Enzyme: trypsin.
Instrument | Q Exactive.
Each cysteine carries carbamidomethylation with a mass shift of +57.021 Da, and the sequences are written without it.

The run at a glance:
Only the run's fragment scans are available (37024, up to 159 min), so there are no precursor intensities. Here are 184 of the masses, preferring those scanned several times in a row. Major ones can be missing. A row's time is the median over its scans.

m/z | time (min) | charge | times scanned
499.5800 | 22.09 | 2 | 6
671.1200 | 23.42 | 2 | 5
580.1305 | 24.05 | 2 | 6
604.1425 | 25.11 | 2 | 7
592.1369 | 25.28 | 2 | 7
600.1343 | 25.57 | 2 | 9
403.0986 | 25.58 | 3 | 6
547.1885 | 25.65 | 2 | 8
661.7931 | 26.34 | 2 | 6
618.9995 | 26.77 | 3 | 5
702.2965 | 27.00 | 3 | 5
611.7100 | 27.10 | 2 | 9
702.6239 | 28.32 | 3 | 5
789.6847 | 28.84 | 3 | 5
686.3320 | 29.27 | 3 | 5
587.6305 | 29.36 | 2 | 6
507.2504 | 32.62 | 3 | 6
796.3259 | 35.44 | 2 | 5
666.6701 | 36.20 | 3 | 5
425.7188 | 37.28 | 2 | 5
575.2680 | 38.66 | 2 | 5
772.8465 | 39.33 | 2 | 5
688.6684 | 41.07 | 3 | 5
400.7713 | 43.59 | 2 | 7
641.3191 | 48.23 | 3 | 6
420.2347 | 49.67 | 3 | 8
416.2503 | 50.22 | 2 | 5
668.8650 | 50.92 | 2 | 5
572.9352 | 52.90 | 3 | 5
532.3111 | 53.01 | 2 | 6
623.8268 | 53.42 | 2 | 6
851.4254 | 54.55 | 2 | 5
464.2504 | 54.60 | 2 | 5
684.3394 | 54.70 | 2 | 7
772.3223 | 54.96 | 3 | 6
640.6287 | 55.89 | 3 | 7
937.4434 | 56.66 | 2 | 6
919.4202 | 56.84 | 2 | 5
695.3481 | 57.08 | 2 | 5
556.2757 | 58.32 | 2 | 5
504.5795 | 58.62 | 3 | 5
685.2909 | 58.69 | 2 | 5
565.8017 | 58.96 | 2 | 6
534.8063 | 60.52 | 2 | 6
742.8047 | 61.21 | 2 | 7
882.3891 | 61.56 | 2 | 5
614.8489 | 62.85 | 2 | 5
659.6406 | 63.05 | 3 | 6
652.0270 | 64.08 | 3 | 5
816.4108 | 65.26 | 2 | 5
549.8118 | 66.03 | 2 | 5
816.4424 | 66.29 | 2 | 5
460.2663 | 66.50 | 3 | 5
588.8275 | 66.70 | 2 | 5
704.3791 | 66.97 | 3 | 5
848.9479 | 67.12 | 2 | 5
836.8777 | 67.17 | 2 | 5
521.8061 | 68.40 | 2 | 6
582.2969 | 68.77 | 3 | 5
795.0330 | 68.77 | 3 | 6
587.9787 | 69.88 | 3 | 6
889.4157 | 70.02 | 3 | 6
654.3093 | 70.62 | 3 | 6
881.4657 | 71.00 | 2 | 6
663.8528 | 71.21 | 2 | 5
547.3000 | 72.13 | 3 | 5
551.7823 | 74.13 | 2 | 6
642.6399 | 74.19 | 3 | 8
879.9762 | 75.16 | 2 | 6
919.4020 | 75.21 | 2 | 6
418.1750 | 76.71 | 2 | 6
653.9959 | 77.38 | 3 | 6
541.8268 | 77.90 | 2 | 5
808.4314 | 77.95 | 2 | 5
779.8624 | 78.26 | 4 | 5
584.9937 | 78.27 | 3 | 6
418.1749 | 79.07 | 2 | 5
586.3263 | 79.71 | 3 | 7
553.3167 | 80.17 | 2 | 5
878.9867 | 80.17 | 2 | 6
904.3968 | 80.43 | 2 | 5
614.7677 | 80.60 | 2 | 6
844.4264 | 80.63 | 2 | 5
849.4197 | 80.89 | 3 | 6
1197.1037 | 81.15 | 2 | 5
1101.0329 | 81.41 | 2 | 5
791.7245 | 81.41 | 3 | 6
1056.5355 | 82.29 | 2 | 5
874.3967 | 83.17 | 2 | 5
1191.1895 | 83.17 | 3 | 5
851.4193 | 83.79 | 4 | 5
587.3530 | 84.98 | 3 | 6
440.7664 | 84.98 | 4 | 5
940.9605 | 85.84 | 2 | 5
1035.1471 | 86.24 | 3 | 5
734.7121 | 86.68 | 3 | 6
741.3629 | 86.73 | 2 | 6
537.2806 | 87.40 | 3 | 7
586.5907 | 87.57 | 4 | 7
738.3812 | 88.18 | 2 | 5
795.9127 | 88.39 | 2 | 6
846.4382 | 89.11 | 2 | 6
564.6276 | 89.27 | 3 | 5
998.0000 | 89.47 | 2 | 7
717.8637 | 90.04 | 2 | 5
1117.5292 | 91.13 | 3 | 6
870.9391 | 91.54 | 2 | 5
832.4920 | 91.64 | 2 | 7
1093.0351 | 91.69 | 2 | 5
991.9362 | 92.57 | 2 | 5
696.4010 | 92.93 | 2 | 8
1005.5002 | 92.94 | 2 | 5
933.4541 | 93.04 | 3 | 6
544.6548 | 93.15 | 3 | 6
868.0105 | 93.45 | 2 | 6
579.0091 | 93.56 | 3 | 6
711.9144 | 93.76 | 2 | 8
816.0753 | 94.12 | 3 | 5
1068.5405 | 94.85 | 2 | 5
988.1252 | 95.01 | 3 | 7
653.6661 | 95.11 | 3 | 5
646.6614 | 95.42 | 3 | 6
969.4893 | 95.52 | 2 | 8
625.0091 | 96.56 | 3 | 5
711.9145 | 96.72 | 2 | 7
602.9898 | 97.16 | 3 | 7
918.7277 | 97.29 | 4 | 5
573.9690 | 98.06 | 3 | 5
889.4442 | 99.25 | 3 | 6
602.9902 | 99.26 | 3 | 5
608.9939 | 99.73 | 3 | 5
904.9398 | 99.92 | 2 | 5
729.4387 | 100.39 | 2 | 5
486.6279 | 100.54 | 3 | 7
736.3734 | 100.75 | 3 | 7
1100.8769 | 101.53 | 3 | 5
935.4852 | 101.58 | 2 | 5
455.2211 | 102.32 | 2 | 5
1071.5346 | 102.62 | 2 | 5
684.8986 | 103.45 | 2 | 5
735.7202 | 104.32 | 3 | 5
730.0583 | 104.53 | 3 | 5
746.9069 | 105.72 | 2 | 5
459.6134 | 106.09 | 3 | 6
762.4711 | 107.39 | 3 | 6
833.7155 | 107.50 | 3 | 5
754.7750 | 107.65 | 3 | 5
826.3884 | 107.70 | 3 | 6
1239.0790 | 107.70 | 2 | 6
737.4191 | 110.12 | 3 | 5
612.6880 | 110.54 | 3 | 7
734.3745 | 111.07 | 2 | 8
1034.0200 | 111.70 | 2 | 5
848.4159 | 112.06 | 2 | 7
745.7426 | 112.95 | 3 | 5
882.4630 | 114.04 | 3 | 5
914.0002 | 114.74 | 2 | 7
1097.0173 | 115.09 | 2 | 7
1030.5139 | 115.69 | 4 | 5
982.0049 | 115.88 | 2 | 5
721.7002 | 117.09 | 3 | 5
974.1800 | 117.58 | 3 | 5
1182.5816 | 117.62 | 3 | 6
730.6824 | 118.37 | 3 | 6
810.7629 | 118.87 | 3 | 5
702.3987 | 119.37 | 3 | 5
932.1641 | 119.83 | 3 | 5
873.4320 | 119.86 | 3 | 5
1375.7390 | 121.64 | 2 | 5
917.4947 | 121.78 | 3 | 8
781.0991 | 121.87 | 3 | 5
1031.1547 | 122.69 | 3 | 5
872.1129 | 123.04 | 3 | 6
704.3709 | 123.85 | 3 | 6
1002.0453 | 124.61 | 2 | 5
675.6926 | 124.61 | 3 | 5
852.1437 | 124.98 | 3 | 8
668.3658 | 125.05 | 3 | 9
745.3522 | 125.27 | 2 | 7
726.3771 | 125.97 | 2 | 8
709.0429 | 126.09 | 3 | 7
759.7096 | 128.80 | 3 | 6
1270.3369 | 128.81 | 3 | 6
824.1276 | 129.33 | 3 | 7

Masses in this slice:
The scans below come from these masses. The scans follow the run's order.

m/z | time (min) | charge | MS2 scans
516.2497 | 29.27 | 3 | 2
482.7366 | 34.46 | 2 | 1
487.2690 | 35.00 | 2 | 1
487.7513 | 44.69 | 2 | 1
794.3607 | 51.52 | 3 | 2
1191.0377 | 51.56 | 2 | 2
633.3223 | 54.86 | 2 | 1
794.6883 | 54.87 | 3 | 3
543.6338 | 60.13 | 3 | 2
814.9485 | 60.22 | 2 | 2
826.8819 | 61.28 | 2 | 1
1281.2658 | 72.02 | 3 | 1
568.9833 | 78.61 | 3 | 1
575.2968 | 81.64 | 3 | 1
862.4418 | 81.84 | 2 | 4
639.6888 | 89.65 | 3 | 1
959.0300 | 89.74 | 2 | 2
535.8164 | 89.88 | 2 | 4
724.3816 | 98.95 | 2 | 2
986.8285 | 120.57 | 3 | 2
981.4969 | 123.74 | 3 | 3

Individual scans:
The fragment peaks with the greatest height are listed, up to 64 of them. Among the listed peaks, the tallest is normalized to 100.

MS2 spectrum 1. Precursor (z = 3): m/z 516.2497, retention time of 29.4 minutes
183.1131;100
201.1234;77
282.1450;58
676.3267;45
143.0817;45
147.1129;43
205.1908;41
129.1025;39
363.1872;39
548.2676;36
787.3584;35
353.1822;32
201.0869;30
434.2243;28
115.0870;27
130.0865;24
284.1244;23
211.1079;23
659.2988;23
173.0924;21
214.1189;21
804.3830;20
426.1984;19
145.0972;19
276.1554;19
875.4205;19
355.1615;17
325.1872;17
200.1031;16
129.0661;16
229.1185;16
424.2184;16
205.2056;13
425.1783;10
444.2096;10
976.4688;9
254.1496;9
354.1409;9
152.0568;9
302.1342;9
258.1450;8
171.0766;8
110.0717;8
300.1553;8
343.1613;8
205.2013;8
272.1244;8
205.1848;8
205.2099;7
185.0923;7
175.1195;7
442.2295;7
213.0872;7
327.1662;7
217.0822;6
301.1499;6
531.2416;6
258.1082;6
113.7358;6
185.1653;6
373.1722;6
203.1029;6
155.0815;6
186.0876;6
Annotation: 147.1129 [y1+] | 276.1554 [y2+] | 363.1872 [y3+] | 434.2243 [y4+] | 548.2676 [y5+] | 676.3267 [y6+] | 804.3830 [y7+] | 875.4205 [y8+] | 976.4688 [y9+] | 229.1185 [b2+] | 300.1553 [b3+] | 442.2295 [b5+] | 129.1025 [y1-H2O+] | 130.0865 [y1-NH3+] | 258.1450 [y2-H2O+] | 173.0924 [y3-H2O++] | 531.2416 [y5-NH3+] | 659.2988 [y6-NH3+] | 787.3584 [y7-NH3+] | 211.1079 [b2-H2O+] | 282.1450 [b3-H2O+] | 353.1822 [b4-H2O+] | 424.2184 [b5-H2O+] | 201.1234 [a2+] | 115.0870 [int. AA-CO] | 143.0817 [int. AA] | 186.0876 [int. NA] | 200.1031 [int. AQ] | 201.0869 [int. AE] | 214.1189 [int. AAA] | 217.0822 [int. SE] | 272.1244 [int. AAE] | 284.1244 [int. AET-H2O] | 301.1499 [int. TAQ] | 302.1342 [int. AET] | 343.1613 [int. AAAE] | 373.1722 [int. AAET]
Proposed sequence: EVAAAETAQQNASEK, probability 99%

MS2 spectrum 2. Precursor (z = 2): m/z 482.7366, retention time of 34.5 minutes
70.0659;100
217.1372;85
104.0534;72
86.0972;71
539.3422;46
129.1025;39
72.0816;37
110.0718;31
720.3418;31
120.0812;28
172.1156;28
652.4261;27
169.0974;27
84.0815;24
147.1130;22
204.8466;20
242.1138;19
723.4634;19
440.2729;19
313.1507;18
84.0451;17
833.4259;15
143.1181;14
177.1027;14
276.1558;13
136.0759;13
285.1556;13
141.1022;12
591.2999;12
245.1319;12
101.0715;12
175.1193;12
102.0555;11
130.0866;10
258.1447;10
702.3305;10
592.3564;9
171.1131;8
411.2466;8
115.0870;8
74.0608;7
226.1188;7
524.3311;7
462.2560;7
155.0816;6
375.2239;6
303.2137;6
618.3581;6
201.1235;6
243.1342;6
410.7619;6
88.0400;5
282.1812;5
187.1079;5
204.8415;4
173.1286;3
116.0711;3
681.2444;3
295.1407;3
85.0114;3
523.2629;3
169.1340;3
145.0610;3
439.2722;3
Annotation: 147.1130 [y1+] | 276.1558 [y2+] | 375.2239 [y3+] | 462.2560 [y4+] | 591.2999 [y5+] | 720.3418 [y6+] | 833.4259 [y7+] | 245.1319 [b2+] | 129.1025 [y1-H2O+] | 130.0866 [y1-NH3+] | 258.1447 [y2-H2O+] | 702.3305 [y6-H2O+] | 217.1372 [a2+] | 72.0816 [V immonium] | 84.0451 [E-H2O immonium] | 84.0815 [K-NH3 immonium] | 86.0972 [L/I immonium] | 102.0555 [E immonium] | 104.0534 [M immonium]
Proposed sequence: MLEESVEK, probability 99%

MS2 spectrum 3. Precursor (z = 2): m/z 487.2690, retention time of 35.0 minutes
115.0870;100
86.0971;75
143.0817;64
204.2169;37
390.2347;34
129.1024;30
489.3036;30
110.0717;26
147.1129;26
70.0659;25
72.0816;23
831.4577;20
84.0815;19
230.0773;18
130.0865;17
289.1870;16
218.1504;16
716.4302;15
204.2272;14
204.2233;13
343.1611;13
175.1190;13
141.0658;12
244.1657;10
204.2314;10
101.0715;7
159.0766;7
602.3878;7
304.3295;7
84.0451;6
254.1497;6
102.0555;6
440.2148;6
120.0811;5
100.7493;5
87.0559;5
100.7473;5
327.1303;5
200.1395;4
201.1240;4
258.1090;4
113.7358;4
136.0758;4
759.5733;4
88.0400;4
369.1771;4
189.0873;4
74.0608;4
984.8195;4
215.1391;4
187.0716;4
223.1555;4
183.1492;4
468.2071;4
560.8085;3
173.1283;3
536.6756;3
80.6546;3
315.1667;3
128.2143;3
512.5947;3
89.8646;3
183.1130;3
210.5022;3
Annotation: 147.1129 [y1+] | 218.1504 [y2+] | 289.1870 [y3+] | 390.2347 [y4+] | 489.3036 [y5+] | 602.3878 [y6+] | 716.4302 [y7+] | 831.4577 [y8+] | 143.0817 [b2+] | 258.1090 [b3+] | 129.1024 [y1-H2O+] | 130.0865 [y1-NH3+] | 200.1395 [y2-H2O+] | 201.1240 [y2-NH3+] | 468.2071 [b5-NH3+] | 115.0870 [a2+] | 159.0766 [int. AD-CO] | 187.0716 [int. AD] | 230.0773 [int. DN] | 343.1611 [int. DNL] | 72.0816 [V immonium] | 74.0608 [T immonium] | 84.0815 [K-NH3 immonium] | 86.0971 [L/I immonium] | 87.0559 [N immonium] | 88.0400 [D immonium]
Proposed sequence: AADNLVTAAK, probability 99%

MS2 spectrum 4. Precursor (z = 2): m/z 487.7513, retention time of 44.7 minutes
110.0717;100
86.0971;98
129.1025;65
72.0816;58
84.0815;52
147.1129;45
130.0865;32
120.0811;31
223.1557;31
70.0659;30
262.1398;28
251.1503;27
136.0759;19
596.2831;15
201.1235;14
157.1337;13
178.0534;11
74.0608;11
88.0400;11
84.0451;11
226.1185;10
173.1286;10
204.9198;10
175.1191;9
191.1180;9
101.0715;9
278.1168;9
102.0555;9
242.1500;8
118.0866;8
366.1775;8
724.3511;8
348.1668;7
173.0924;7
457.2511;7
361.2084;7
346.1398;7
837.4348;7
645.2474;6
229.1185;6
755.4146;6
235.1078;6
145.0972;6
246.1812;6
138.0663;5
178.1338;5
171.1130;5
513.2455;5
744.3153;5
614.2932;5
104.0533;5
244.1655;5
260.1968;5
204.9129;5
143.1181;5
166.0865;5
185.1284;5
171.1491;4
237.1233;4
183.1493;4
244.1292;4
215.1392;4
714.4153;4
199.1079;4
Annotation: 147.1129 [y1+] | 262.1398 [y2+] | 361.2084 [y3+] | 724.3511 [y6+] | 837.4348 [y7+] | 251.1503 [b2+] | 366.1775 [b3+] | 513.2455 [b4+] | 614.2932 [b5+] | 129.1025 [y1-H2O+] | 130.0865 [y1-NH3+] | 244.1292 [y2-H2O+] | 348.1668 [b3-H2O+] | 596.2831 [b5-H2O+] | 223.1557 [a2+] | 173.1286 [int. TV-CO] | 201.1235 [int. TV] | 229.1185 [int. LD] | 72.0816 [V immonium] | 74.0608 [T immonium] | 84.0815 [K-NH3 immonium] | 86.0971 [L/I immonium] | 88.0400 [D immonium] | 110.0717 [H immonium] | 120.0811 [F immonium]
Proposed sequence: HLDFTVDK, probability 99%

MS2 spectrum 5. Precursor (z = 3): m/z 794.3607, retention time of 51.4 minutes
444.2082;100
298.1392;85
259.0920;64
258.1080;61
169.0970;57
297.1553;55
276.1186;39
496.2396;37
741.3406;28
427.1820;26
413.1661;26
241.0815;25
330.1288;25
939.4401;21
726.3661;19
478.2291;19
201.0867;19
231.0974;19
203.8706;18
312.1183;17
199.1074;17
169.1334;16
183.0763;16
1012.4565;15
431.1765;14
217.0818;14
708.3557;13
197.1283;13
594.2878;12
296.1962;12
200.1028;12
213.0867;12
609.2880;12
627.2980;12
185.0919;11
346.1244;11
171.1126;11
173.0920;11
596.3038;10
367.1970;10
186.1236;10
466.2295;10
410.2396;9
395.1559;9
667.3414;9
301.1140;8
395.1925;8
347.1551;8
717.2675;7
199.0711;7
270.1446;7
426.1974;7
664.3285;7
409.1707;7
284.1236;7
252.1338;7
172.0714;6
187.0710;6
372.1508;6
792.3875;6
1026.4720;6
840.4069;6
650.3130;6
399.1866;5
Annotation: 276.1186 [y2+] | 347.1551 [y3+] | 444.2082 [y4+] | 741.3406 [y7+] | 939.4401 [y9+] | 201.0867 [b2+] | 330.1288 [b3+] | 431.1765 [b4+] | 627.2980 [b6+] | 726.3661 [b7+] | 840.4069 [b8+] | 1026.4720 [b10+] | 258.1080 [y2-H2O+] | 259.0920 [y2-NH3+] | 426.1974 [y4-H2O+] | 427.1820 [y4-NH3+] | 183.0763 [b2-H2O+] | 312.1183 [b3-H2O+] | 413.1661 [b4-H2O+] | 609.2880 [b6-H2O+] | 708.3557 [b7-H2O+] | 173.0920 [a2+] | 169.0970 [int. PA] | 169.1334 [int. PV-CO] | 171.1126 [int. TP-CO] | 172.0714 [int. NG] | 187.0710 [int. GE] | 197.1283 [int. PV] | 199.0711 [int. SE-H2O] | 199.1074 [int. TP] | 200.1028 [int. AQ] | 213.0867 [int. ET-H2O] | 217.0818 [int. SE] | 231.0974 [int. ET] | 252.1338 [int. TPA-H2O] | 270.1446 [int. TPA] | 296.1962 [int. PVV] | 297.1553 [int. PAQ] | 298.1392 [int. PAE] | 301.1140 [int. NGE] | 346.1244 [int. SEE] | 367.1970 [int. PTPA] | 372.1508 [int. NGEA] | 395.1925 [int. PAEP] | 399.1866 [int. AETP] | 410.2396 [int. PVVN] | 466.2295 [int. PAEPA] | 496.2396 [int. PTPAE] | 594.2878 [int. PAEPAQ] | 596.3038 [int. PVVNGE]
Proposed sequence: EAETPVVNGEASEEPTPAEPAQE, probability 99%

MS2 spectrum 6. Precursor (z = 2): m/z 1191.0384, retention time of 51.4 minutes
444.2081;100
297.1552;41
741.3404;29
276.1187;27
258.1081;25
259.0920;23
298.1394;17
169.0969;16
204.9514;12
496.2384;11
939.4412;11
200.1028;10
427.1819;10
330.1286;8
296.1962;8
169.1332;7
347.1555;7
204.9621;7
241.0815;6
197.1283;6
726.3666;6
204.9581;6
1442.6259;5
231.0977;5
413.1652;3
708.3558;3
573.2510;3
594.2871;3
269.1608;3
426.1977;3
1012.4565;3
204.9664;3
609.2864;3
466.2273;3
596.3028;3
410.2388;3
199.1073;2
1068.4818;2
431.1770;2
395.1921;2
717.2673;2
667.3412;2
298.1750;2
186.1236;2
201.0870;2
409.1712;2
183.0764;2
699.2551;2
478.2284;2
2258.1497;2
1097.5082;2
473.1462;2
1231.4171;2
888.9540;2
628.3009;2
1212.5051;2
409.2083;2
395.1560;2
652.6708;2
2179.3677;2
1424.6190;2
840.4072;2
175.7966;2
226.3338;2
Same neutral mass as scan 5, in a different charge state and at about the same time. The peaks in common include scan 5's b4+, b7+, b8+, y2+, y3+, y4+, y7+ and y9+.
Annotation: 276.1187 [y2+] | 347.1555 [y3+] | 444.2081 [y4+] | 573.2510 [y5+] | 741.3404 [y7+] | 939.4412 [y9+] | 1068.4818 [y10+] | 201.0870 [b2+] | 330.1286 [b3+] | 431.1770 [b4+] | 726.3666 [b7+] | 840.4072 [b8+] | 1097.5082 [b11+] | 1442.6259 [b14+] | 258.1081 [y2-H2O+] | 259.0920 [y2-NH3+] | 426.1977 [y4-H2O+] | 427.1819 [y4-NH3+] | 183.0764 [b2-H2O+] | 413.1652 [b4-H2O+] | 609.2864 [b6-H2O+] | 708.3558 [b7-H2O+] | 1424.6190 [b14-H2O+] | 169.0969 [int. PA] | 169.1332 [int. PV-CO] | 197.1283 [int. PV] | 199.1073 [int. TP] | 200.1028 [int. AQ] | 231.0977 [int. ET] | 296.1962 [int. PVV] | 297.1552 [int. PAQ] | 298.1394 [int. PAE] | 298.1750 [int. TPV] | 395.1921 [int. PAEP] | 410.2388 [int. PVVN] | 466.2273 [int. PAEPA] | 496.2384 [int. PTPAE] | 594.2871 [int. PAEPAQ] | 596.3028 [int. PVVNGE]
Proposed sequence: EAETPVVNGEASEEPTPAEPAQE, probability 99%

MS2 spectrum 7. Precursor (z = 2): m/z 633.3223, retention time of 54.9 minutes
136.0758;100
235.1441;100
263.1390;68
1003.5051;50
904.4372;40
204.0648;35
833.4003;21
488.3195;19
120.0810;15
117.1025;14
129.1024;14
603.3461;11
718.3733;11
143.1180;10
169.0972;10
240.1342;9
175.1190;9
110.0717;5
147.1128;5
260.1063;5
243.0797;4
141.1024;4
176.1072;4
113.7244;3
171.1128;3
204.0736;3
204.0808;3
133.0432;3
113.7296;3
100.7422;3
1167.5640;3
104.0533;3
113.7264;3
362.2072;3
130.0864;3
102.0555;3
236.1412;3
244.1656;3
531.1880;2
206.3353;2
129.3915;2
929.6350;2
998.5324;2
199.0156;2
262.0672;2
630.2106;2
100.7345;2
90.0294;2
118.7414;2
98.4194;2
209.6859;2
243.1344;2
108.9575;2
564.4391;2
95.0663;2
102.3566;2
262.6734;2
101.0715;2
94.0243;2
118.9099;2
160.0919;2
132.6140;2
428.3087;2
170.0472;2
Annotation: 175.1190 [y1+] | 488.3195 [y4+] | 603.3461 [y5+] | 718.3733 [y6+] | 833.4003 [y7+] | 904.4372 [y8+] | 1003.5051 [y9+] | 263.1390 [b2+] | 362.2072 [b3+] | 235.1441 [a2+] | 143.1180 [int. VA-CO] | 171.1128 [int. VA] | 136.0758 [Y immonium]
Proposed sequence: VYVADDDVLTR, probability 99%

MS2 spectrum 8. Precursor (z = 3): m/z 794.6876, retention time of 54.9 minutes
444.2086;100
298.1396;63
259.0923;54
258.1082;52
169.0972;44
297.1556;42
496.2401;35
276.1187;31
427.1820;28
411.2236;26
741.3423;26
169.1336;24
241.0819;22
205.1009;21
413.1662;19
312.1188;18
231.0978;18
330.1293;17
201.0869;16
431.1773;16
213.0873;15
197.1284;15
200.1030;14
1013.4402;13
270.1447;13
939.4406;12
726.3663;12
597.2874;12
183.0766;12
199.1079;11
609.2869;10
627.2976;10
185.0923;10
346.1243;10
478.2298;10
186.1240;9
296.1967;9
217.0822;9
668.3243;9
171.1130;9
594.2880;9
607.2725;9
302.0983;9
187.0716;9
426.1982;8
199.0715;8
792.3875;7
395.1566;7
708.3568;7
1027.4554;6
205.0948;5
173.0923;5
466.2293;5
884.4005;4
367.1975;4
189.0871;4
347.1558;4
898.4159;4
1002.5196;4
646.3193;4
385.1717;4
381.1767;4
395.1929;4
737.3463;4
Relative to scan 6, this peptide measures about 0.98 Da heavier. The peaks in common include that scan's b3+, b4+, b7+, y2+, y3+, y4+, y7+ and y9+.
Annotation: 276.1187 [y2+] | 347.1558 [y3+] | 444.2086 [y4+] | 741.3423 [y7+] | 939.4406 [y9+] | 201.0869 [b2+] | 330.1293 [b3+] | 431.1773 [b4+] | 627.2976 [b6+] | 726.3663 [b7+] | 898.4159 [b9+] | 1027.4554 [b10+] | 258.1082 [y2-H2O+] | 259.0923 [y2-NH3+] | 426.1982 [y4-H2O+] | 427.1820 [y4-NH3+] | 183.0766 [b2-H2O+] | 312.1188 [b3-H2O+] | 413.1662 [b4-H2O+] | 609.2869 [b6-H2O+] | 708.3568 [b7-H2O+] | 173.0923 [a2+] | 169.0972 [int. PA] | 169.1336 [int. PV-CO] | 171.1130 [int. TP-CO] | 187.0716 [int. GE] | 189.0871 [int. SE-CO] | 197.1284 [int. PV] | 199.0715 [int. SE-H2O] | 199.1079 [int. TP] | 200.1030 [int. AQ] | 213.0873 [int. ET-H2O] | 217.0822 [int. SE] | 231.0978 [int. ET] | 270.1447 [int. TPA] | 296.1967 [int. PVV] | 297.1556 [int. PAQ] | 298.1396 [int. PAE] | 302.0983 [int. N[+0.9840]GE] | 346.1243 [int. SEE] | 367.1975 [int. PTPA] | 395.1929 [int. PAEP] | 411.2236 [int. PVVN[+0.9840]] | 466.2293 [int. PAEPA] | 496.2401 [int. PTPAE] | 594.2880 [int. PAEPAQ] | 597.2874 [int. PVVN[+0.9840]GE]
Proposed sequence: EAETPVVN[+0.9840]GEASEEPTPAEPAQE, probability 95%

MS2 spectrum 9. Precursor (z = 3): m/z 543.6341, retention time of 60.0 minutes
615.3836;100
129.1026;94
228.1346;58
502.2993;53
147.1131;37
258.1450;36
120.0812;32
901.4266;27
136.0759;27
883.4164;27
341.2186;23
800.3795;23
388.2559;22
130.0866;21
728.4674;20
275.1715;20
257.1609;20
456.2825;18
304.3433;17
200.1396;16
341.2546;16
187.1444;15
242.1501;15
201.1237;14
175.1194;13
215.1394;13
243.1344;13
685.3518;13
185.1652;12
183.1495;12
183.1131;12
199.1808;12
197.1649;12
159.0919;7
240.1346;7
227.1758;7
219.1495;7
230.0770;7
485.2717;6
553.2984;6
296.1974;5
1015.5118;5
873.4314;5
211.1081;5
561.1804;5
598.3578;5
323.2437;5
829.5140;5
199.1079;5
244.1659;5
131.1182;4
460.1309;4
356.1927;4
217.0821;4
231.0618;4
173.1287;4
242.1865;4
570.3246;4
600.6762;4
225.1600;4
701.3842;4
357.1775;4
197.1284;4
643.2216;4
Annotation: 147.1131 [y1+] | 275.1715 [y2+] | 388.2559 [y3+] | 502.2993 [y4+] | 615.3836 [y5+] | 728.4674 [y6+] | 829.5140 [y7+] | 242.1865 [b2+] | 341.2546 [b3+] | 456.2825 [b4+] | 570.3246 [b5+] | 685.3518 [b6+] | 800.3795 [b7+] | 901.4266 [b8+] | 129.1026 [y1-H2O+] | 130.0866 [y1-NH3+] | 257.1609 [y2-H2O+] | 258.1450 [y2-NH3+] | 485.2717 [y4-NH3+] | 598.3578 [y5-NH3+] | 225.1600 [b2-NH3+] | 323.2437 [b3-H2O+] | 553.2984 [b5-NH3+] | 883.4164 [b8-H2O+] | 873.4314 [a8+] | 187.1444 [int. TI-CO] | 197.1284 [int. TI-H2O] | 199.1808 [int. IL-CO] | 200.1396 [int. LN-CO] | 215.1394 [int. TI] | 217.0821 [int. DT] | 227.1758 [int. IL] | 228.1346 [int. LN] | 230.0770 [int. DN] | 231.0618 [int. DD] | 242.1501 [int. LQ] | 341.2186 [int. ILN] | 356.1927 [int. NLQ] | 460.1309 [int. DNDD]
Proposed sequence: KLVDNDDTILNLQK, probability 99%

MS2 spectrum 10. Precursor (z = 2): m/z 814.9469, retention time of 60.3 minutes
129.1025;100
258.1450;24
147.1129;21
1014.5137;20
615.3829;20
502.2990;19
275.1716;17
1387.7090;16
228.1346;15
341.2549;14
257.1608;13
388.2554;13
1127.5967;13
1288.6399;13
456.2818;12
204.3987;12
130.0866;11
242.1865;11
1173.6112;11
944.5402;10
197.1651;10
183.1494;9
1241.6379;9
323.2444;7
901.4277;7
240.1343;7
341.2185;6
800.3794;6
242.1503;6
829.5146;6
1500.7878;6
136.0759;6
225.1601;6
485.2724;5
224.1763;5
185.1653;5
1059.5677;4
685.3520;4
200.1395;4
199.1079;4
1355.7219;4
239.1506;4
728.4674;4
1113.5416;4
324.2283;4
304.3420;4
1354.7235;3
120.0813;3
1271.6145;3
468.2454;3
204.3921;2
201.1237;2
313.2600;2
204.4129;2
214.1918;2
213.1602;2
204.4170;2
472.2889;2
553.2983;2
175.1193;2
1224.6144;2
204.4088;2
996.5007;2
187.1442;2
The same neutral mass as scan 9, at another charge and at about the same time. Recurring here: that scan's b8+, y1+, y2+, y3+, y4+, y5+, y6+ and y7+.
Annotation: 147.1129 [y1+] | 275.1716 [y2+] | 388.2554 [y3+] | 502.2990 [y4+] | 615.3829 [y5+] | 728.4674 [y6+] | 829.5146 [y7+] | 944.5402 [y8+] | 1059.5677 [y9+] | 1173.6112 [y10+] | 1288.6399 [y11+] | 1387.7090 [y12+] | 1500.7878 [y13+] | 242.1865 [b2+] | 341.2549 [b3+] | 456.2818 [b4+] | 685.3520 [b6+] | 800.3794 [b7+] | 901.4277 [b8+] | 1014.5137 [b9+] | 1127.5967 [b10+] | 1241.6379 [b11+] | 1354.7235 [b12+] | 129.1025 [y1-H2O+] | 130.0866 [y1-NH3+] | 257.1608 [y2-H2O+] | 258.1450 [y2-NH3+] | 485.2724 [y4-NH3+] | 1271.6145 [y11-NH3+] | 224.1763 [b2-H2O+] | 225.1601 [b2-NH3+] | 323.2444 [b3-H2O+] | 324.2283 [b3-NH3+] | 553.2983 [b5-NH3+] | 996.5007 [b9-H2O+] | 1224.6144 [b11-NH3+] | 214.1918 [a2+] | 313.2600 [a3+] | 185.1653 [int. LV-CO] | 200.1395 [int. LN-CO] | 213.1602 [int. LV] | 228.1346 [int. LN] | 242.1503 [int. LQ] | 341.2185 [int. ILN] | 1355.7219 [b12+ isotope]
Proposed sequence: KLVDNDDTILNLQK, probability 99%

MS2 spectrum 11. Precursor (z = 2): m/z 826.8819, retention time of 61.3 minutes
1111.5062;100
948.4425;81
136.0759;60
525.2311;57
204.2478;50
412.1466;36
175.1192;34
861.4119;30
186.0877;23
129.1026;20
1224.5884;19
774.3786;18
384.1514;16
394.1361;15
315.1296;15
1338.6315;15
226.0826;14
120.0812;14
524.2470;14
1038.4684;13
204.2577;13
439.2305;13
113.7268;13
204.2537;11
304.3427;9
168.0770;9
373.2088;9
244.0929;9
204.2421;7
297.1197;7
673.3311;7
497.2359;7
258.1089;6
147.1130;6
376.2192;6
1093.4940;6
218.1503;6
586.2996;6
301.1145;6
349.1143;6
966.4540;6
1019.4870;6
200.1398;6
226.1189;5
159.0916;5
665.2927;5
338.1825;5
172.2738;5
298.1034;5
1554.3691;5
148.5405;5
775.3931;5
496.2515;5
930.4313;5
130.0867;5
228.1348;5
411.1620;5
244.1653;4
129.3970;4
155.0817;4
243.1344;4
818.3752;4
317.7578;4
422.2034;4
Annotation: 175.1192 [y1+] | 338.1825 [y2+] | 439.2305 [y3+] | 586.2996 [y4+] | 673.3311 [y5+] | 774.3786 [y6+] | 861.4119 [y7+] | 948.4425 [y8+] | 1111.5062 [y9+] | 1224.5884 [y10+] | 1338.6315 [y11+] | 186.0877 [b2+] | 315.1296 [b3+] | 422.2034 [y3-NH3+] | 930.4313 [y8-H2O+] | 1093.4940 [y9-H2O+] | 168.0770 [b2-H2O+] | 297.1197 [b3-H2O+] | 298.1034 [b3-NH3+] | 411.1620 [b4-H2O+] | 412.1466 [b4-NH3+] | 524.2470 [b5-H2O+] | 525.2311 [b5-NH3+] | 818.3752 [precursor-NH3++] | 200.1398 [int. NL-CO] | 226.0826 [int. EN-H2O] | 228.1348 [int. NL] | 244.0929 [int. EN] | 301.1145 [int. GEN] | 120.0812 [F immonium] | 136.0759 [Y immonium]
Proposed sequence: QGENLYSSTSFTYR, probability 99%

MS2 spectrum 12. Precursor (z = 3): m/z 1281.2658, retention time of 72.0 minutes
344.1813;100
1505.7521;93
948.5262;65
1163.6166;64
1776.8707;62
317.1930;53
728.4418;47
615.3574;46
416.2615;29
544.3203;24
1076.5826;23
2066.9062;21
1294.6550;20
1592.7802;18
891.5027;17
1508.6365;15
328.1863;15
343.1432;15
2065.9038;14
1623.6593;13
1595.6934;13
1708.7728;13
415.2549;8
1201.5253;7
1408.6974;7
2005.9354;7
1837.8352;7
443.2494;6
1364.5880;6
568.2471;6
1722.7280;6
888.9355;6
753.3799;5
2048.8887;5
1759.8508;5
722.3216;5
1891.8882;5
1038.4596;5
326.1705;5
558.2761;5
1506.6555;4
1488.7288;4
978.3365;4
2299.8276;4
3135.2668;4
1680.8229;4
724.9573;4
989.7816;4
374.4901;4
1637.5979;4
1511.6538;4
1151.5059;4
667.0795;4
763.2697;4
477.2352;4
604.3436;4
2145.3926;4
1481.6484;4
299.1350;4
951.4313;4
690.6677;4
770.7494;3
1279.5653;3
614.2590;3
Annotation: none made
Proposed sequence: no peptide assigned

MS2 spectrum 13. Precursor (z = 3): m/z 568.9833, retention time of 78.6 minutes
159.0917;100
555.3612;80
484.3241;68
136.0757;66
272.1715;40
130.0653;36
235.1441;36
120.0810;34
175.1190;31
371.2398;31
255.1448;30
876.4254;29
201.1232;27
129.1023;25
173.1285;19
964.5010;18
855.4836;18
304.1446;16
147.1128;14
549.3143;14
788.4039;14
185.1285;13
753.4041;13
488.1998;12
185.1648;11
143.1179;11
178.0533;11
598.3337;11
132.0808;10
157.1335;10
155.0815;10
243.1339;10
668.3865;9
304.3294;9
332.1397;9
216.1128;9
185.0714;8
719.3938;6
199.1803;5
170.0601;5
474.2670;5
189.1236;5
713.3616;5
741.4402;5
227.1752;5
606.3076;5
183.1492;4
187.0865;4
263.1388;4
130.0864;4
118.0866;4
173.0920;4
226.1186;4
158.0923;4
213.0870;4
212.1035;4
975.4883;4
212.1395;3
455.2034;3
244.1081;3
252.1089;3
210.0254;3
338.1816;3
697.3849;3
Annotation: 175.1190 [y1+] | 272.1715 [y2+] | 371.2398 [y3+] | 484.3241 [y4+] | 555.3612 [y5+] | 741.4402 [y6+] | 855.4836 [y8+] | 227.1752 [b2+] | 549.3143 [b5+] | 753.4041 [b7+] | 964.5010 [b10+] | 158.0923 [y1-NH3+] | 255.1448 [y2-NH3+] | 199.1803 [a2+] | 155.0815 [int. GP] | 157.1335 [int. AL-CO] | 185.1285 [int. AL] | 212.1035 [int. GPG] | 216.1128 [int. GW-CO] | 244.1081 [int. GW] | 252.1089 [int. NH] | 120.0810 [F immonium] | 159.0917 [W immonium]
Proposed sequence: ILNHAFGPGGWALVPR, probability 99%

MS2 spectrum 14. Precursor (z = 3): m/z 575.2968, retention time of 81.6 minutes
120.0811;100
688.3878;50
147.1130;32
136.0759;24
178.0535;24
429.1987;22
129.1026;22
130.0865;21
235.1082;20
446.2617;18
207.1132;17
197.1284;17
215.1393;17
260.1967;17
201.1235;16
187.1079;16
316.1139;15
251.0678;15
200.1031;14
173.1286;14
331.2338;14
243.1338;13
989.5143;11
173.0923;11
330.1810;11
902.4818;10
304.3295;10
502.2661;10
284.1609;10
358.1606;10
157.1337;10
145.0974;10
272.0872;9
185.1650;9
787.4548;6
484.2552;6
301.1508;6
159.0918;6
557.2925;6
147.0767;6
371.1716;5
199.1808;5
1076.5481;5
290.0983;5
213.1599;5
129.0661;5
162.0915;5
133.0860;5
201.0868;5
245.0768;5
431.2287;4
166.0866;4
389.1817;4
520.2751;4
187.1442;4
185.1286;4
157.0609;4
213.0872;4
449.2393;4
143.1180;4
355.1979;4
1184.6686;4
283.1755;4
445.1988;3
Annotation: 147.1130 [y1+] | 260.1967 [y2+] | 331.2338 [y3+] | 446.2617 [y4+] | 688.3878 [y6+] | 787.4548 [y7+] | 902.4818 [y8+] | 989.5143 [y9+] | 1076.5481 [y10+] | 235.1082 [b2+] | 449.2393 [b4+] | 520.2751 [b5+] | 129.1026 [y1-H2O+] | 130.0865 [y1-NH3+] | 557.2925 [y5-H2O+] | 330.1810 [b3-H2O+] | 431.2287 [b4-H2O+] | 502.2661 [b5-H2O+] | 207.1132 [a2+] | 145.0974 [int. TA-CO] | 157.1337 [int. AI-CO] | 173.0923 [int. TA] | 173.1286 [int. SI-CO] | 185.1286 [int. AI] | 185.1650 [int. VL-CO] | 187.1442 [int. IT-CO] | 197.1284 [int. IT-H2O] | 200.1031 [int. AQ] | 201.1235 [int. SI] | 213.1599 [int. VL] | 215.1393 [int. IT] | 243.1338 [int. LE] | 245.0768 [int. ED] | 272.0872 [int. SSD-H2O] | 290.0983 [int. SSD] | 301.1508 [int. TAQ] | 316.1139 [int. EDA] | 358.1606 [int. LED] | 429.1987 [int. LEDA] | 120.0811 [F immonium]
Proposed sequence: FSITAQSSDVLEDAIK, probability 99%

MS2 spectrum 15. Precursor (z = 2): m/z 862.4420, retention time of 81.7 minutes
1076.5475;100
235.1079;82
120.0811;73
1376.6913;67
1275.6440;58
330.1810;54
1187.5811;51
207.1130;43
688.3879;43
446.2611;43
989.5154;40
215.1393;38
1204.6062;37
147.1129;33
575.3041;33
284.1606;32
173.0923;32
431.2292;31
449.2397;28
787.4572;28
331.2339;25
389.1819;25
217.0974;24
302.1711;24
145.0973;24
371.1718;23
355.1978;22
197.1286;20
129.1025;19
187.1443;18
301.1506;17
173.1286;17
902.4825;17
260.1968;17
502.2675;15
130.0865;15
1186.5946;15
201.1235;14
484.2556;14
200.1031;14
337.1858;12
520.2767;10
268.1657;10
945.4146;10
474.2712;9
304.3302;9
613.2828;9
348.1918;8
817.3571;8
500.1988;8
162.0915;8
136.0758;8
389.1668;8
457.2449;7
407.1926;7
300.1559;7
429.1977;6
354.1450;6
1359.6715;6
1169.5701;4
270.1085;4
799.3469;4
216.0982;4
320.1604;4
Same neutral mass as scan 14, at another charge and at about the same time. Recurring here: scan 14's y2+, y3+, y4+, y6+, y7+, y8+, y9+ and y10+.
Annotation: 147.1129 [y1+] | 260.1968 [y2+] | 331.2339 [y3+] | 446.2611 [y4+] | 575.3041 [y5+] | 688.3879 [y6+] | 787.4572 [y7+] | 902.4825 [y8+] | 989.5154 [y9+] | 1076.5475 [y10+] | 1204.6062 [y11+] | 1275.6440 [y12+] | 1376.6913 [y13+] | 235.1079 [b2+] | 348.1918 [b3+] | 449.2397 [b4+] | 520.2767 [b5+] | 129.1025 [y1-H2O+] | 130.0865 [y1-NH3+] | 1186.5946 [y11-H2O+] | 1187.5811 [y11-NH3+] | 1359.6715 [y13-NH3+] | 217.0974 [b2-H2O+] | 330.1810 [b3-H2O+] | 431.2292 [b4-H2O+] | 502.2675 [b5-H2O+] | 207.1130 [a2+] | 145.0973 [int. TA-CO] | 173.0923 [int. TA] | 173.1286 [int. SI-CO] | 187.1443 [int. IT-CO] | 197.1286 [int. IT-H2O] | 200.1031 [int. AQ] | 201.1235 [int. SI] | 215.1393 [int. IT] | 216.0982 [int. QS] | 284.1606 [int. SIT-H2O] | 300.1559 [int. DAI] | 301.1506 [int. TAQ] | 302.1711 [int. SIT] | 389.1668 [int. SSDV] | 429.1977 [int. LEDA] | 120.0811 [F immonium]
Proposed sequence: FSITAQSSDVLEDAIK, probability 99%

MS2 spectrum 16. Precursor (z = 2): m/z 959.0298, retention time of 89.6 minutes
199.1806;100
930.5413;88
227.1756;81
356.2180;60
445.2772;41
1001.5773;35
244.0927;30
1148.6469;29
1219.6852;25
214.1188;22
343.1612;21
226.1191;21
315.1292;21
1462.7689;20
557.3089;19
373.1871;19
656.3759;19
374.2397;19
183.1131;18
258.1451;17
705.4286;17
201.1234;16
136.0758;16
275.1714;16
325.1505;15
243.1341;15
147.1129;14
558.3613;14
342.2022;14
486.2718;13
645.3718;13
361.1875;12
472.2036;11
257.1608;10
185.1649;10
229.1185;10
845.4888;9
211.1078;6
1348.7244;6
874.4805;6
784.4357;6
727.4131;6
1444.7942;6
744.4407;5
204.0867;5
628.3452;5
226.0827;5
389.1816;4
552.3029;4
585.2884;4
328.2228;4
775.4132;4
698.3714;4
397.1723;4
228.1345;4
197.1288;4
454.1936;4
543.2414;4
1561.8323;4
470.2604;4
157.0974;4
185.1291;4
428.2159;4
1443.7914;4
Annotation: 147.1129 [y1+] | 275.1714 [y2+] | 374.2397 [y3+] | 445.2772 [y4+] | 558.3613 [y5+] | 705.4286 [y6+] | 930.5413 [y8+] | 1001.5773 [y9+] | 1148.6469 [y10+] | 1219.6852 [y11+] | 1348.7244 [y12+] | 1462.7689 [y13+] | 1561.8323 [y14+] | 227.1756 [b2+] | 356.2180 [b3+] | 698.3714 [b6+] | 257.1608 [y2-H2O+] | 258.1451 [y2-NH3+] | 552.3029 [b5-NH3+] | 199.1806 [a2+] | 328.2228 [a3+] | 185.1291 [int. LA] | 201.1234 [int. EV-CO] | 211.1078 [int. EV-H2O] | 214.1188 [int. VN] | 226.0827 [int. NE-H2O] | 226.1191 [int. PQ] | 228.1345 [int. VQ] | 229.1185 [int. EV] | 243.1341 [int. IE] | 244.0927 [int. NE] | 315.1292 [int. NEA] | 325.1505 [int. EVN-H2O] | 342.2022 [int. IEV] | 343.1612 [int. EVN] | 373.1871 [int. PQF] | 472.2036 [int. EVNE] | 486.2718 [int. PQFL] | 557.3089 [int. PQFLA] | 656.3759 [int. PQFLAV]
Proposed sequence: LIEVNEAFAPQFLAVQK, probability 99%

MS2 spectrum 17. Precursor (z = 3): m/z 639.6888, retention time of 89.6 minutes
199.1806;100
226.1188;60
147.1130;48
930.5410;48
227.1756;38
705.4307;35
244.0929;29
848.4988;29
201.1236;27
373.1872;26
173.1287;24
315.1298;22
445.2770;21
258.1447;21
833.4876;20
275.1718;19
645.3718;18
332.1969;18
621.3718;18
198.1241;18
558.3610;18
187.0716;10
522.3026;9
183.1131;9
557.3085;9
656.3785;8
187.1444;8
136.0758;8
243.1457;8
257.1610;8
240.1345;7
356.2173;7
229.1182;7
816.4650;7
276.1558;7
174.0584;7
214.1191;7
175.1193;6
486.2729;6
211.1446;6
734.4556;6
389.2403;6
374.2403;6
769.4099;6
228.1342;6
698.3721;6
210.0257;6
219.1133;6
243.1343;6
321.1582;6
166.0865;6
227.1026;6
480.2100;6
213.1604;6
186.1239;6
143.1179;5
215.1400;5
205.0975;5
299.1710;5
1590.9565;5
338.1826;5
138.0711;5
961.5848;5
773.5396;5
The same neutral mass as scan 16, in a different charge state and at about the same time. The peaks in common include scan 16's b6+, y1+, y2+, y3+, y4+, y5+, y6+ and y8+.
Annotation: 147.1130 [y1+] | 275.1718 [y2+] | 374.2403 [y3+] | 445.2770 [y4+] | 558.3610 [y5+] | 705.4307 [y6+] | 833.4876 [y7+] | 930.5410 [y8+] | 227.1756 [b2+] | 356.2173 [b3+] | 698.3721 [b6+] | 769.4099 [b7+] | 257.1610 [y2-H2O+] | 258.1447 [y2-NH3+] | 816.4650 [y7-NH3+] | 199.1806 [a2+] | 186.1239 [int. VN-CO] | 198.1241 [int. PQ-CO] | 201.1236 [int. EV-CO] | 214.1191 [int. VN] | 215.1400 [int. IE-CO] | 219.1133 [int. AF] | 226.1188 [int. PQ] | 228.1342 [int. VQ] | 229.1182 [int. EV] | 243.1343 [int. IE] | 244.0929 [int. NE] | 299.1710 [int. AVQ] | 315.1298 [int. NEA] | 332.1969 [int. FLA] | 373.1872 [int. PQF] | 486.2729 [int. PQFL] | 557.3085 [int. PQFLA] | 656.3785 [int. PQFLAV]
Proposed sequence: LIEVNEAFAPQFLAVQK, probability 99%

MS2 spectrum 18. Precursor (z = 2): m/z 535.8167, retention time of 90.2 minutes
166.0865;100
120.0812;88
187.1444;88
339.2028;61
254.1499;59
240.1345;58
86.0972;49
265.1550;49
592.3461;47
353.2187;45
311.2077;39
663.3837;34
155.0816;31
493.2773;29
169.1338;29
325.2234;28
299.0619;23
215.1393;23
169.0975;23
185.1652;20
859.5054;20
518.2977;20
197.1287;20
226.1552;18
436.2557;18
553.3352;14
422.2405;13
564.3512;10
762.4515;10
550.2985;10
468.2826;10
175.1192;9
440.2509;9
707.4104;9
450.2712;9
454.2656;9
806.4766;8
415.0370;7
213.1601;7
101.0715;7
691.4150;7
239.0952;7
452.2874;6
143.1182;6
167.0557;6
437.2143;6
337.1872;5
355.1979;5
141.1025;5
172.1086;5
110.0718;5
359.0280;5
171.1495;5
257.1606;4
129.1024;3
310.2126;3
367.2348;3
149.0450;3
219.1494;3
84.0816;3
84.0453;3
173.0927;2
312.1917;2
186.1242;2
Annotation: 166.0865 [y1+] | 265.1550 [y2+] | 518.2977 [y5+] | 215.1393 [b2+] | 312.1917 [b3+] | 454.2656 [b5+] | 553.3352 [b6+] | 707.4104 [b8+] | 806.4766 [b9+] | 197.1287 [b2-H2O+] | 436.2557 [b5-H2O+] | 187.1444 [a2+] | 240.1345 [int. PAA] | 254.1499 [int. VPG] | 339.2028 [int. PAAV] | 353.2187 [int. LPAA] | 493.2773 [int. PAAVPG] | 86.0972 [L/I immonium] | 120.0812 [F immonium]
Proposed sequence: TLPAAVPGVVF, probability 99%

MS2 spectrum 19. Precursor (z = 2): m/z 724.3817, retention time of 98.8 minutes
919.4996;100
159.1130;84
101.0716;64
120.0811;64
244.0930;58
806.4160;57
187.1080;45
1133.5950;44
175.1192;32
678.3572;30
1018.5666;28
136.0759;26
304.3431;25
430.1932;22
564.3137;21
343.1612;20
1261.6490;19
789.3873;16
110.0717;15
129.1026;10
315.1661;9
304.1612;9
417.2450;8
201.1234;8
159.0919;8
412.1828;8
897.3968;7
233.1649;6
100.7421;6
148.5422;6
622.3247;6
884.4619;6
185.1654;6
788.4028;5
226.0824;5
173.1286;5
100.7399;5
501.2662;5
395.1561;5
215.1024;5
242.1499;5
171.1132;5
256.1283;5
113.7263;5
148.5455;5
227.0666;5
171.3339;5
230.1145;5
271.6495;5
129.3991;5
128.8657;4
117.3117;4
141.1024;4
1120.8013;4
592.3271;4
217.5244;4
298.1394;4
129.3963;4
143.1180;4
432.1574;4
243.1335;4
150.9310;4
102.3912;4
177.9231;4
Annotation: 175.1192 [y1+] | 304.1612 [y2+] | 417.2450 [y3+] | 564.3137 [y4+] | 678.3572 [y5+] | 806.4160 [y6+] | 919.4996 [y7+] | 1018.5666 [y8+] | 1133.5950 [y9+] | 1261.6490 [y10+] | 187.1080 [b2+] | 315.1661 [b3+] | 430.1932 [b4+] | 788.4028 [y6-H2O+] | 789.3873 [y6-NH3+] | 622.3247 [y10-H2O++] | 298.1394 [b3-NH3+] | 412.1828 [b4-H2O+] | 159.1130 [a2+] | 215.1024 [int. DV] | 242.1499 [int. IQ] | 243.1335 [int. LE] | 244.0930 [int. QD] | 343.1612 [int. VQD] | 101.0716 [Q immonium] | 120.0811 [F immonium]
Proposed sequence: SVQDVIQNFLER, probability 99%

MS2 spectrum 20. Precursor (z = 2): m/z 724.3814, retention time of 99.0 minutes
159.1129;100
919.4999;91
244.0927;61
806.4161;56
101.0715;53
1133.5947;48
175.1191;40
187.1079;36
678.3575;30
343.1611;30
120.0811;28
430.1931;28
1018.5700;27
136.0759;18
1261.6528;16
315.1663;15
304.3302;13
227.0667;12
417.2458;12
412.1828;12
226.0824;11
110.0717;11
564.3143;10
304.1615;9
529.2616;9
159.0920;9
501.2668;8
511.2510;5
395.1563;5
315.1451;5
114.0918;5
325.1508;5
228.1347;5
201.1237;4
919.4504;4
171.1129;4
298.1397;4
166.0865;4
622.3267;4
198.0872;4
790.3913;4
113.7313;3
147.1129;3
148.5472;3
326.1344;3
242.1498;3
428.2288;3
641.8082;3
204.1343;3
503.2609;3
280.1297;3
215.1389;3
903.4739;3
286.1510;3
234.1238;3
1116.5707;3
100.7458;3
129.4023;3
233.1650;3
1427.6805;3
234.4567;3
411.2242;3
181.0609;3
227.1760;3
Same precursor as scan 19 and at about the same time. Recurring here: that scan's y3+, y4+, y5+, y6+, y7+, y8+, y9+ and y10+.
Annotation: 175.1191 [y1+] | 304.1615 [y2+] | 417.2458 [y3+] | 564.3143 [y4+] | 678.3575 [y5+] | 806.4161 [y6+] | 919.4999 [y7+] | 1018.5700 [y8+] | 1133.5947 [y9+] | 1261.6528 [y10+] | 187.1079 [b2+] | 315.1663 [b3+] | 430.1931 [b4+] | 529.2616 [b5+] | 286.1510 [y2-H2O+] | 1116.5707 [y9-NH3+] | 622.3267 [y10-H2O++] | 298.1397 [b3-NH3+] | 412.1828 [b4-H2O+] | 511.2510 [b5-H2O+] | 159.1129 [a2+] | 501.2668 [a5+] | 228.1347 [int. VQ] | 242.1498 [int. IQ] | 244.0927 [int. QD] | 343.1611 [int. VQD] | 503.2609 [int. IQNF] | 101.0715 [Q immonium] | 120.0811 [F immonium]
Proposed sequence: SVQDVIQNFLER, probability 99%

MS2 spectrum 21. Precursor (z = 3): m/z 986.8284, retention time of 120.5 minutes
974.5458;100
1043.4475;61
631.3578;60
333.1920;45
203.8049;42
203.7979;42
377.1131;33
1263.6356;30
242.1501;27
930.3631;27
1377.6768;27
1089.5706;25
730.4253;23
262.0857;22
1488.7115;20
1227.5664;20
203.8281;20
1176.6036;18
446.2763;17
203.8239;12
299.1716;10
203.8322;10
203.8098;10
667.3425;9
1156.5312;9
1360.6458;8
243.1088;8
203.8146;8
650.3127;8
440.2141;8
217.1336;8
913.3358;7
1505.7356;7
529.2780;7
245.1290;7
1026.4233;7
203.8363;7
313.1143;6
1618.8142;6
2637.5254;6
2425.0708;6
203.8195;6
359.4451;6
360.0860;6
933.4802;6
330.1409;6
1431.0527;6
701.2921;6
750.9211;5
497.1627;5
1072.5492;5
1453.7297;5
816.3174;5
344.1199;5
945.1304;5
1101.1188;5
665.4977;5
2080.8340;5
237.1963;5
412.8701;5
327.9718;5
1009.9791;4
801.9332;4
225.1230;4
Annotation: 333.1920 [y2+] | 446.2763 [y3+] | 631.3578 [y5+] | 730.4253 [y6+] | 974.5458 [y8+] | 1089.5706 [y9+] | 1176.6036 [y10+] | 1263.6356 [y11+] | 1377.6768 [y12+] | 1505.7356 [y13+] | 1618.8142 [y14+] | 262.0857 [b2+] | 377.1131 [b3+] | 701.2921 [b6+] | 816.3174 [b7+] | 930.3631 [b8+] | 1043.4475 [b9+] | 1156.5312 [b10+] | 1227.5664 [b11+] | 1453.7297 [b13+] | 1072.5492 [y9-NH3+] | 1360.6458 [y12-NH3+] | 1488.7115 [y13-NH3+] | 313.1143 [b3-CH4SO+] | 360.0860 [b3-NH3+] | 913.3358 [b8-NH3+] | 1026.4233 [b9-NH3+] | 217.1336 [int. PF-CO] | 242.1501 [int. LQ] | 243.1088 [int. QN] | 245.1290 [int. PF] | 299.1716 [int. GQL] | 330.1409 [int. QNS] | 344.1199 [int. NDN] | 440.2141 [int. DPLN] | 529.2780 [int. PFVGQ] | 667.3425 [int. PLNDNI]
Proposed sequence: NM[+15.9949]DPLNDNIIALLQNSSDPFVGQLWK, probability 99%

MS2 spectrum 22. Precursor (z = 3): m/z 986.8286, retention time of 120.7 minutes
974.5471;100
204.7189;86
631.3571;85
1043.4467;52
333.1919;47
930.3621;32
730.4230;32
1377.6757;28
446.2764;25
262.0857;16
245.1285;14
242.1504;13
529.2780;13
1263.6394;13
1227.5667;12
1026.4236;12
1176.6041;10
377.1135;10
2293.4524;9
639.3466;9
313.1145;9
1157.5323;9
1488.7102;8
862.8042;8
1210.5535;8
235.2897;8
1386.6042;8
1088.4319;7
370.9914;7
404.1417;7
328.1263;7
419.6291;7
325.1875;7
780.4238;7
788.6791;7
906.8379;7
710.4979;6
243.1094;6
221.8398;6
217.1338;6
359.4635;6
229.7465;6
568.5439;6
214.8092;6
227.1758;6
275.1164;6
Same precursor as scan 21 and at about the same time. Recurring here: scan 21's y2+, y3+, y5+, y6+, y8+, y10+, y11+ and y12+.
Annotation: 333.1919 [y2+] | 446.2764 [y3+] | 631.3571 [y5+] | 730.4230 [y6+] | 974.5471 [y8+] | 1176.6041 [y10+] | 1263.6394 [y11+] | 1377.6757 [y12+] | 262.0857 [b2+] | 377.1135 [b3+] | 930.3621 [b8+] | 1043.4467 [b9+] | 1227.5667 [b11+] | 1488.7102 [y13-NH3+] | 313.1145 [b3-CH4SO+] | 1026.4236 [b9-NH3+] | 217.1338 [int. PF-CO] | 227.1758 [int. II] | 242.1504 [int. LQ] | 243.1094 [int. QN] | 245.1285 [int. PF] | 325.1875 [int. PLN] | 404.1417 [int. NSSD] | 529.2780 [int. PFVGQ]
Proposed sequence: NM[+15.9949]DPLNDNIIALLQNSSDPFVGQLWK, probability 99%

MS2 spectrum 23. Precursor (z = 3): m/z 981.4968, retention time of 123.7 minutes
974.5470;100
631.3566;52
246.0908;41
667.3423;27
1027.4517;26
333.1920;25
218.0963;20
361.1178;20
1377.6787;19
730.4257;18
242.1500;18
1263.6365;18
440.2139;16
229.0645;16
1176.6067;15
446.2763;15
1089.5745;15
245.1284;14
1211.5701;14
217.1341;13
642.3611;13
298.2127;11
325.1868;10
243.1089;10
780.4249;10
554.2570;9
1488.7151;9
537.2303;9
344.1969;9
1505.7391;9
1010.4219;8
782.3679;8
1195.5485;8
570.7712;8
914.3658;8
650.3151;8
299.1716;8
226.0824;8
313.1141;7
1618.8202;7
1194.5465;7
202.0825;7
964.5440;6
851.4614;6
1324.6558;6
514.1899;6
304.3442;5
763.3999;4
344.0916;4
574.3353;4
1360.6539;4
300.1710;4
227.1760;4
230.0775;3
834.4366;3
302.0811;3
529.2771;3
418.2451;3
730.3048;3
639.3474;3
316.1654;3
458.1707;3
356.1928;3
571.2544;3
Against scan 21, this peptide measures about 15.99 Da lighter. Shared peaks include scan 21's y6+, y8+, y9+, y10+, y11+, y12+, y13+ and y14+. Shifted by that mass: that scan's b2+ to 246.0908, b3+ to 361.1178, b8+ to 914.3658, b9+ to 1027.4517, b11+ to 1211.5701.
Annotation: 333.1920 [y2+] | 446.2763 [y3+] | 574.3353 [y4+] | 631.3566 [y5+] | 730.4257 [y6+] | 974.5470 [y8+] | 1089.5745 [y9+] | 1176.6067 [y10+] | 1263.6365 [y11+] | 1377.6787 [y12+] | 1505.7391 [y13+] | 1618.8202 [y14+] | 246.0908 [b2+] | 361.1178 [b3+] | 458.1707 [b4+] | 571.2544 [b5+] | 914.3658 [b8+] | 1027.4517 [b9+] | 1211.5701 [b11+] | 1324.6558 [b12+] | 316.1654 [y2-NH3+] | 1360.6539 [y12-NH3+] | 1488.7151 [y13-NH3+] | 229.0645 [b2-NH3+] | 344.0916 [b3-NH3+] | 1010.4219 [b9-NH3+] | 1194.5465 [b11-NH3+] | 218.0963 [a2+] | 202.0825 [int. NS] | 217.1341 [int. PF-CO] | 227.1760 [int. II] | 230.0775 [int. ND] | 242.1500 [int. LQ] | 243.1089 [int. QN] | 245.1284 [int. PF] | 298.2127 [int. IIA] | 299.1716 [int. GQL] | 300.1710 [int. LW] | 325.1868 [int. PLN] | 344.1969 [int. PFV] | 356.1928 [int. LQN] | 440.2139 [int. DPLN] | 529.2771 [int. PFVGQ] | 554.2570 [int. PLNDN] | 642.3611 [int. PFVGQL] | 667.3423 [int. PLNDNI] | 1195.5485 [b11-NH3+ isotope]
Proposed sequence: NMDPLNDNIIALLQNSSDPFVGQLWK, probability 99%

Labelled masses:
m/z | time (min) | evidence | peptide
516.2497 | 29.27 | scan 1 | EVAAAETAQQNASEK
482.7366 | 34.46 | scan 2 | MLEESVEK
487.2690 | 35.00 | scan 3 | AADNLVTAAK
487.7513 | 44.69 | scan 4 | HLDFTVDK
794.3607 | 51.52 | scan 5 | EAETPVVNGEASEEPTPAEPAQE
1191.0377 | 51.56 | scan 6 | EAETPVVNGEASEEPTPAEPAQE
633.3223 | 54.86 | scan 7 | VYVADDDVLTR
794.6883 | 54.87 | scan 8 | EAETPVVN[+0.9840]GEASEEPTPAEPAQE
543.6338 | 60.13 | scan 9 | KLVDNDDTILNLQK
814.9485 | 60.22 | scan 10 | KLVDNDDTILNLQK
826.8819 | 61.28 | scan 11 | QGENLYSSTSFTYR
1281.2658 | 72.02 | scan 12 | no label
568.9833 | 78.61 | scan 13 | ILNHAFGPGGWALVPR
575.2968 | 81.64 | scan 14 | FSITAQSSDVLEDAIK
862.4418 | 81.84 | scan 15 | FSITAQSSDVLEDAIK
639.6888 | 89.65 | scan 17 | LIEVNEAFAPQFLAVQK
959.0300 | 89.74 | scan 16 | LIEVNEAFAPQFLAVQK
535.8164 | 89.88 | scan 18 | TLPAAVPGVVF
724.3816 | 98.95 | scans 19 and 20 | SVQDVIQNFLER
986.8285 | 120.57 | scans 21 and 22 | NM[+15.9949]DPLNDNIIALLQNSSDPFVGQLWK
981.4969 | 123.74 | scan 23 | NMDPLNDNIIALLQNSSDPFVGQLWK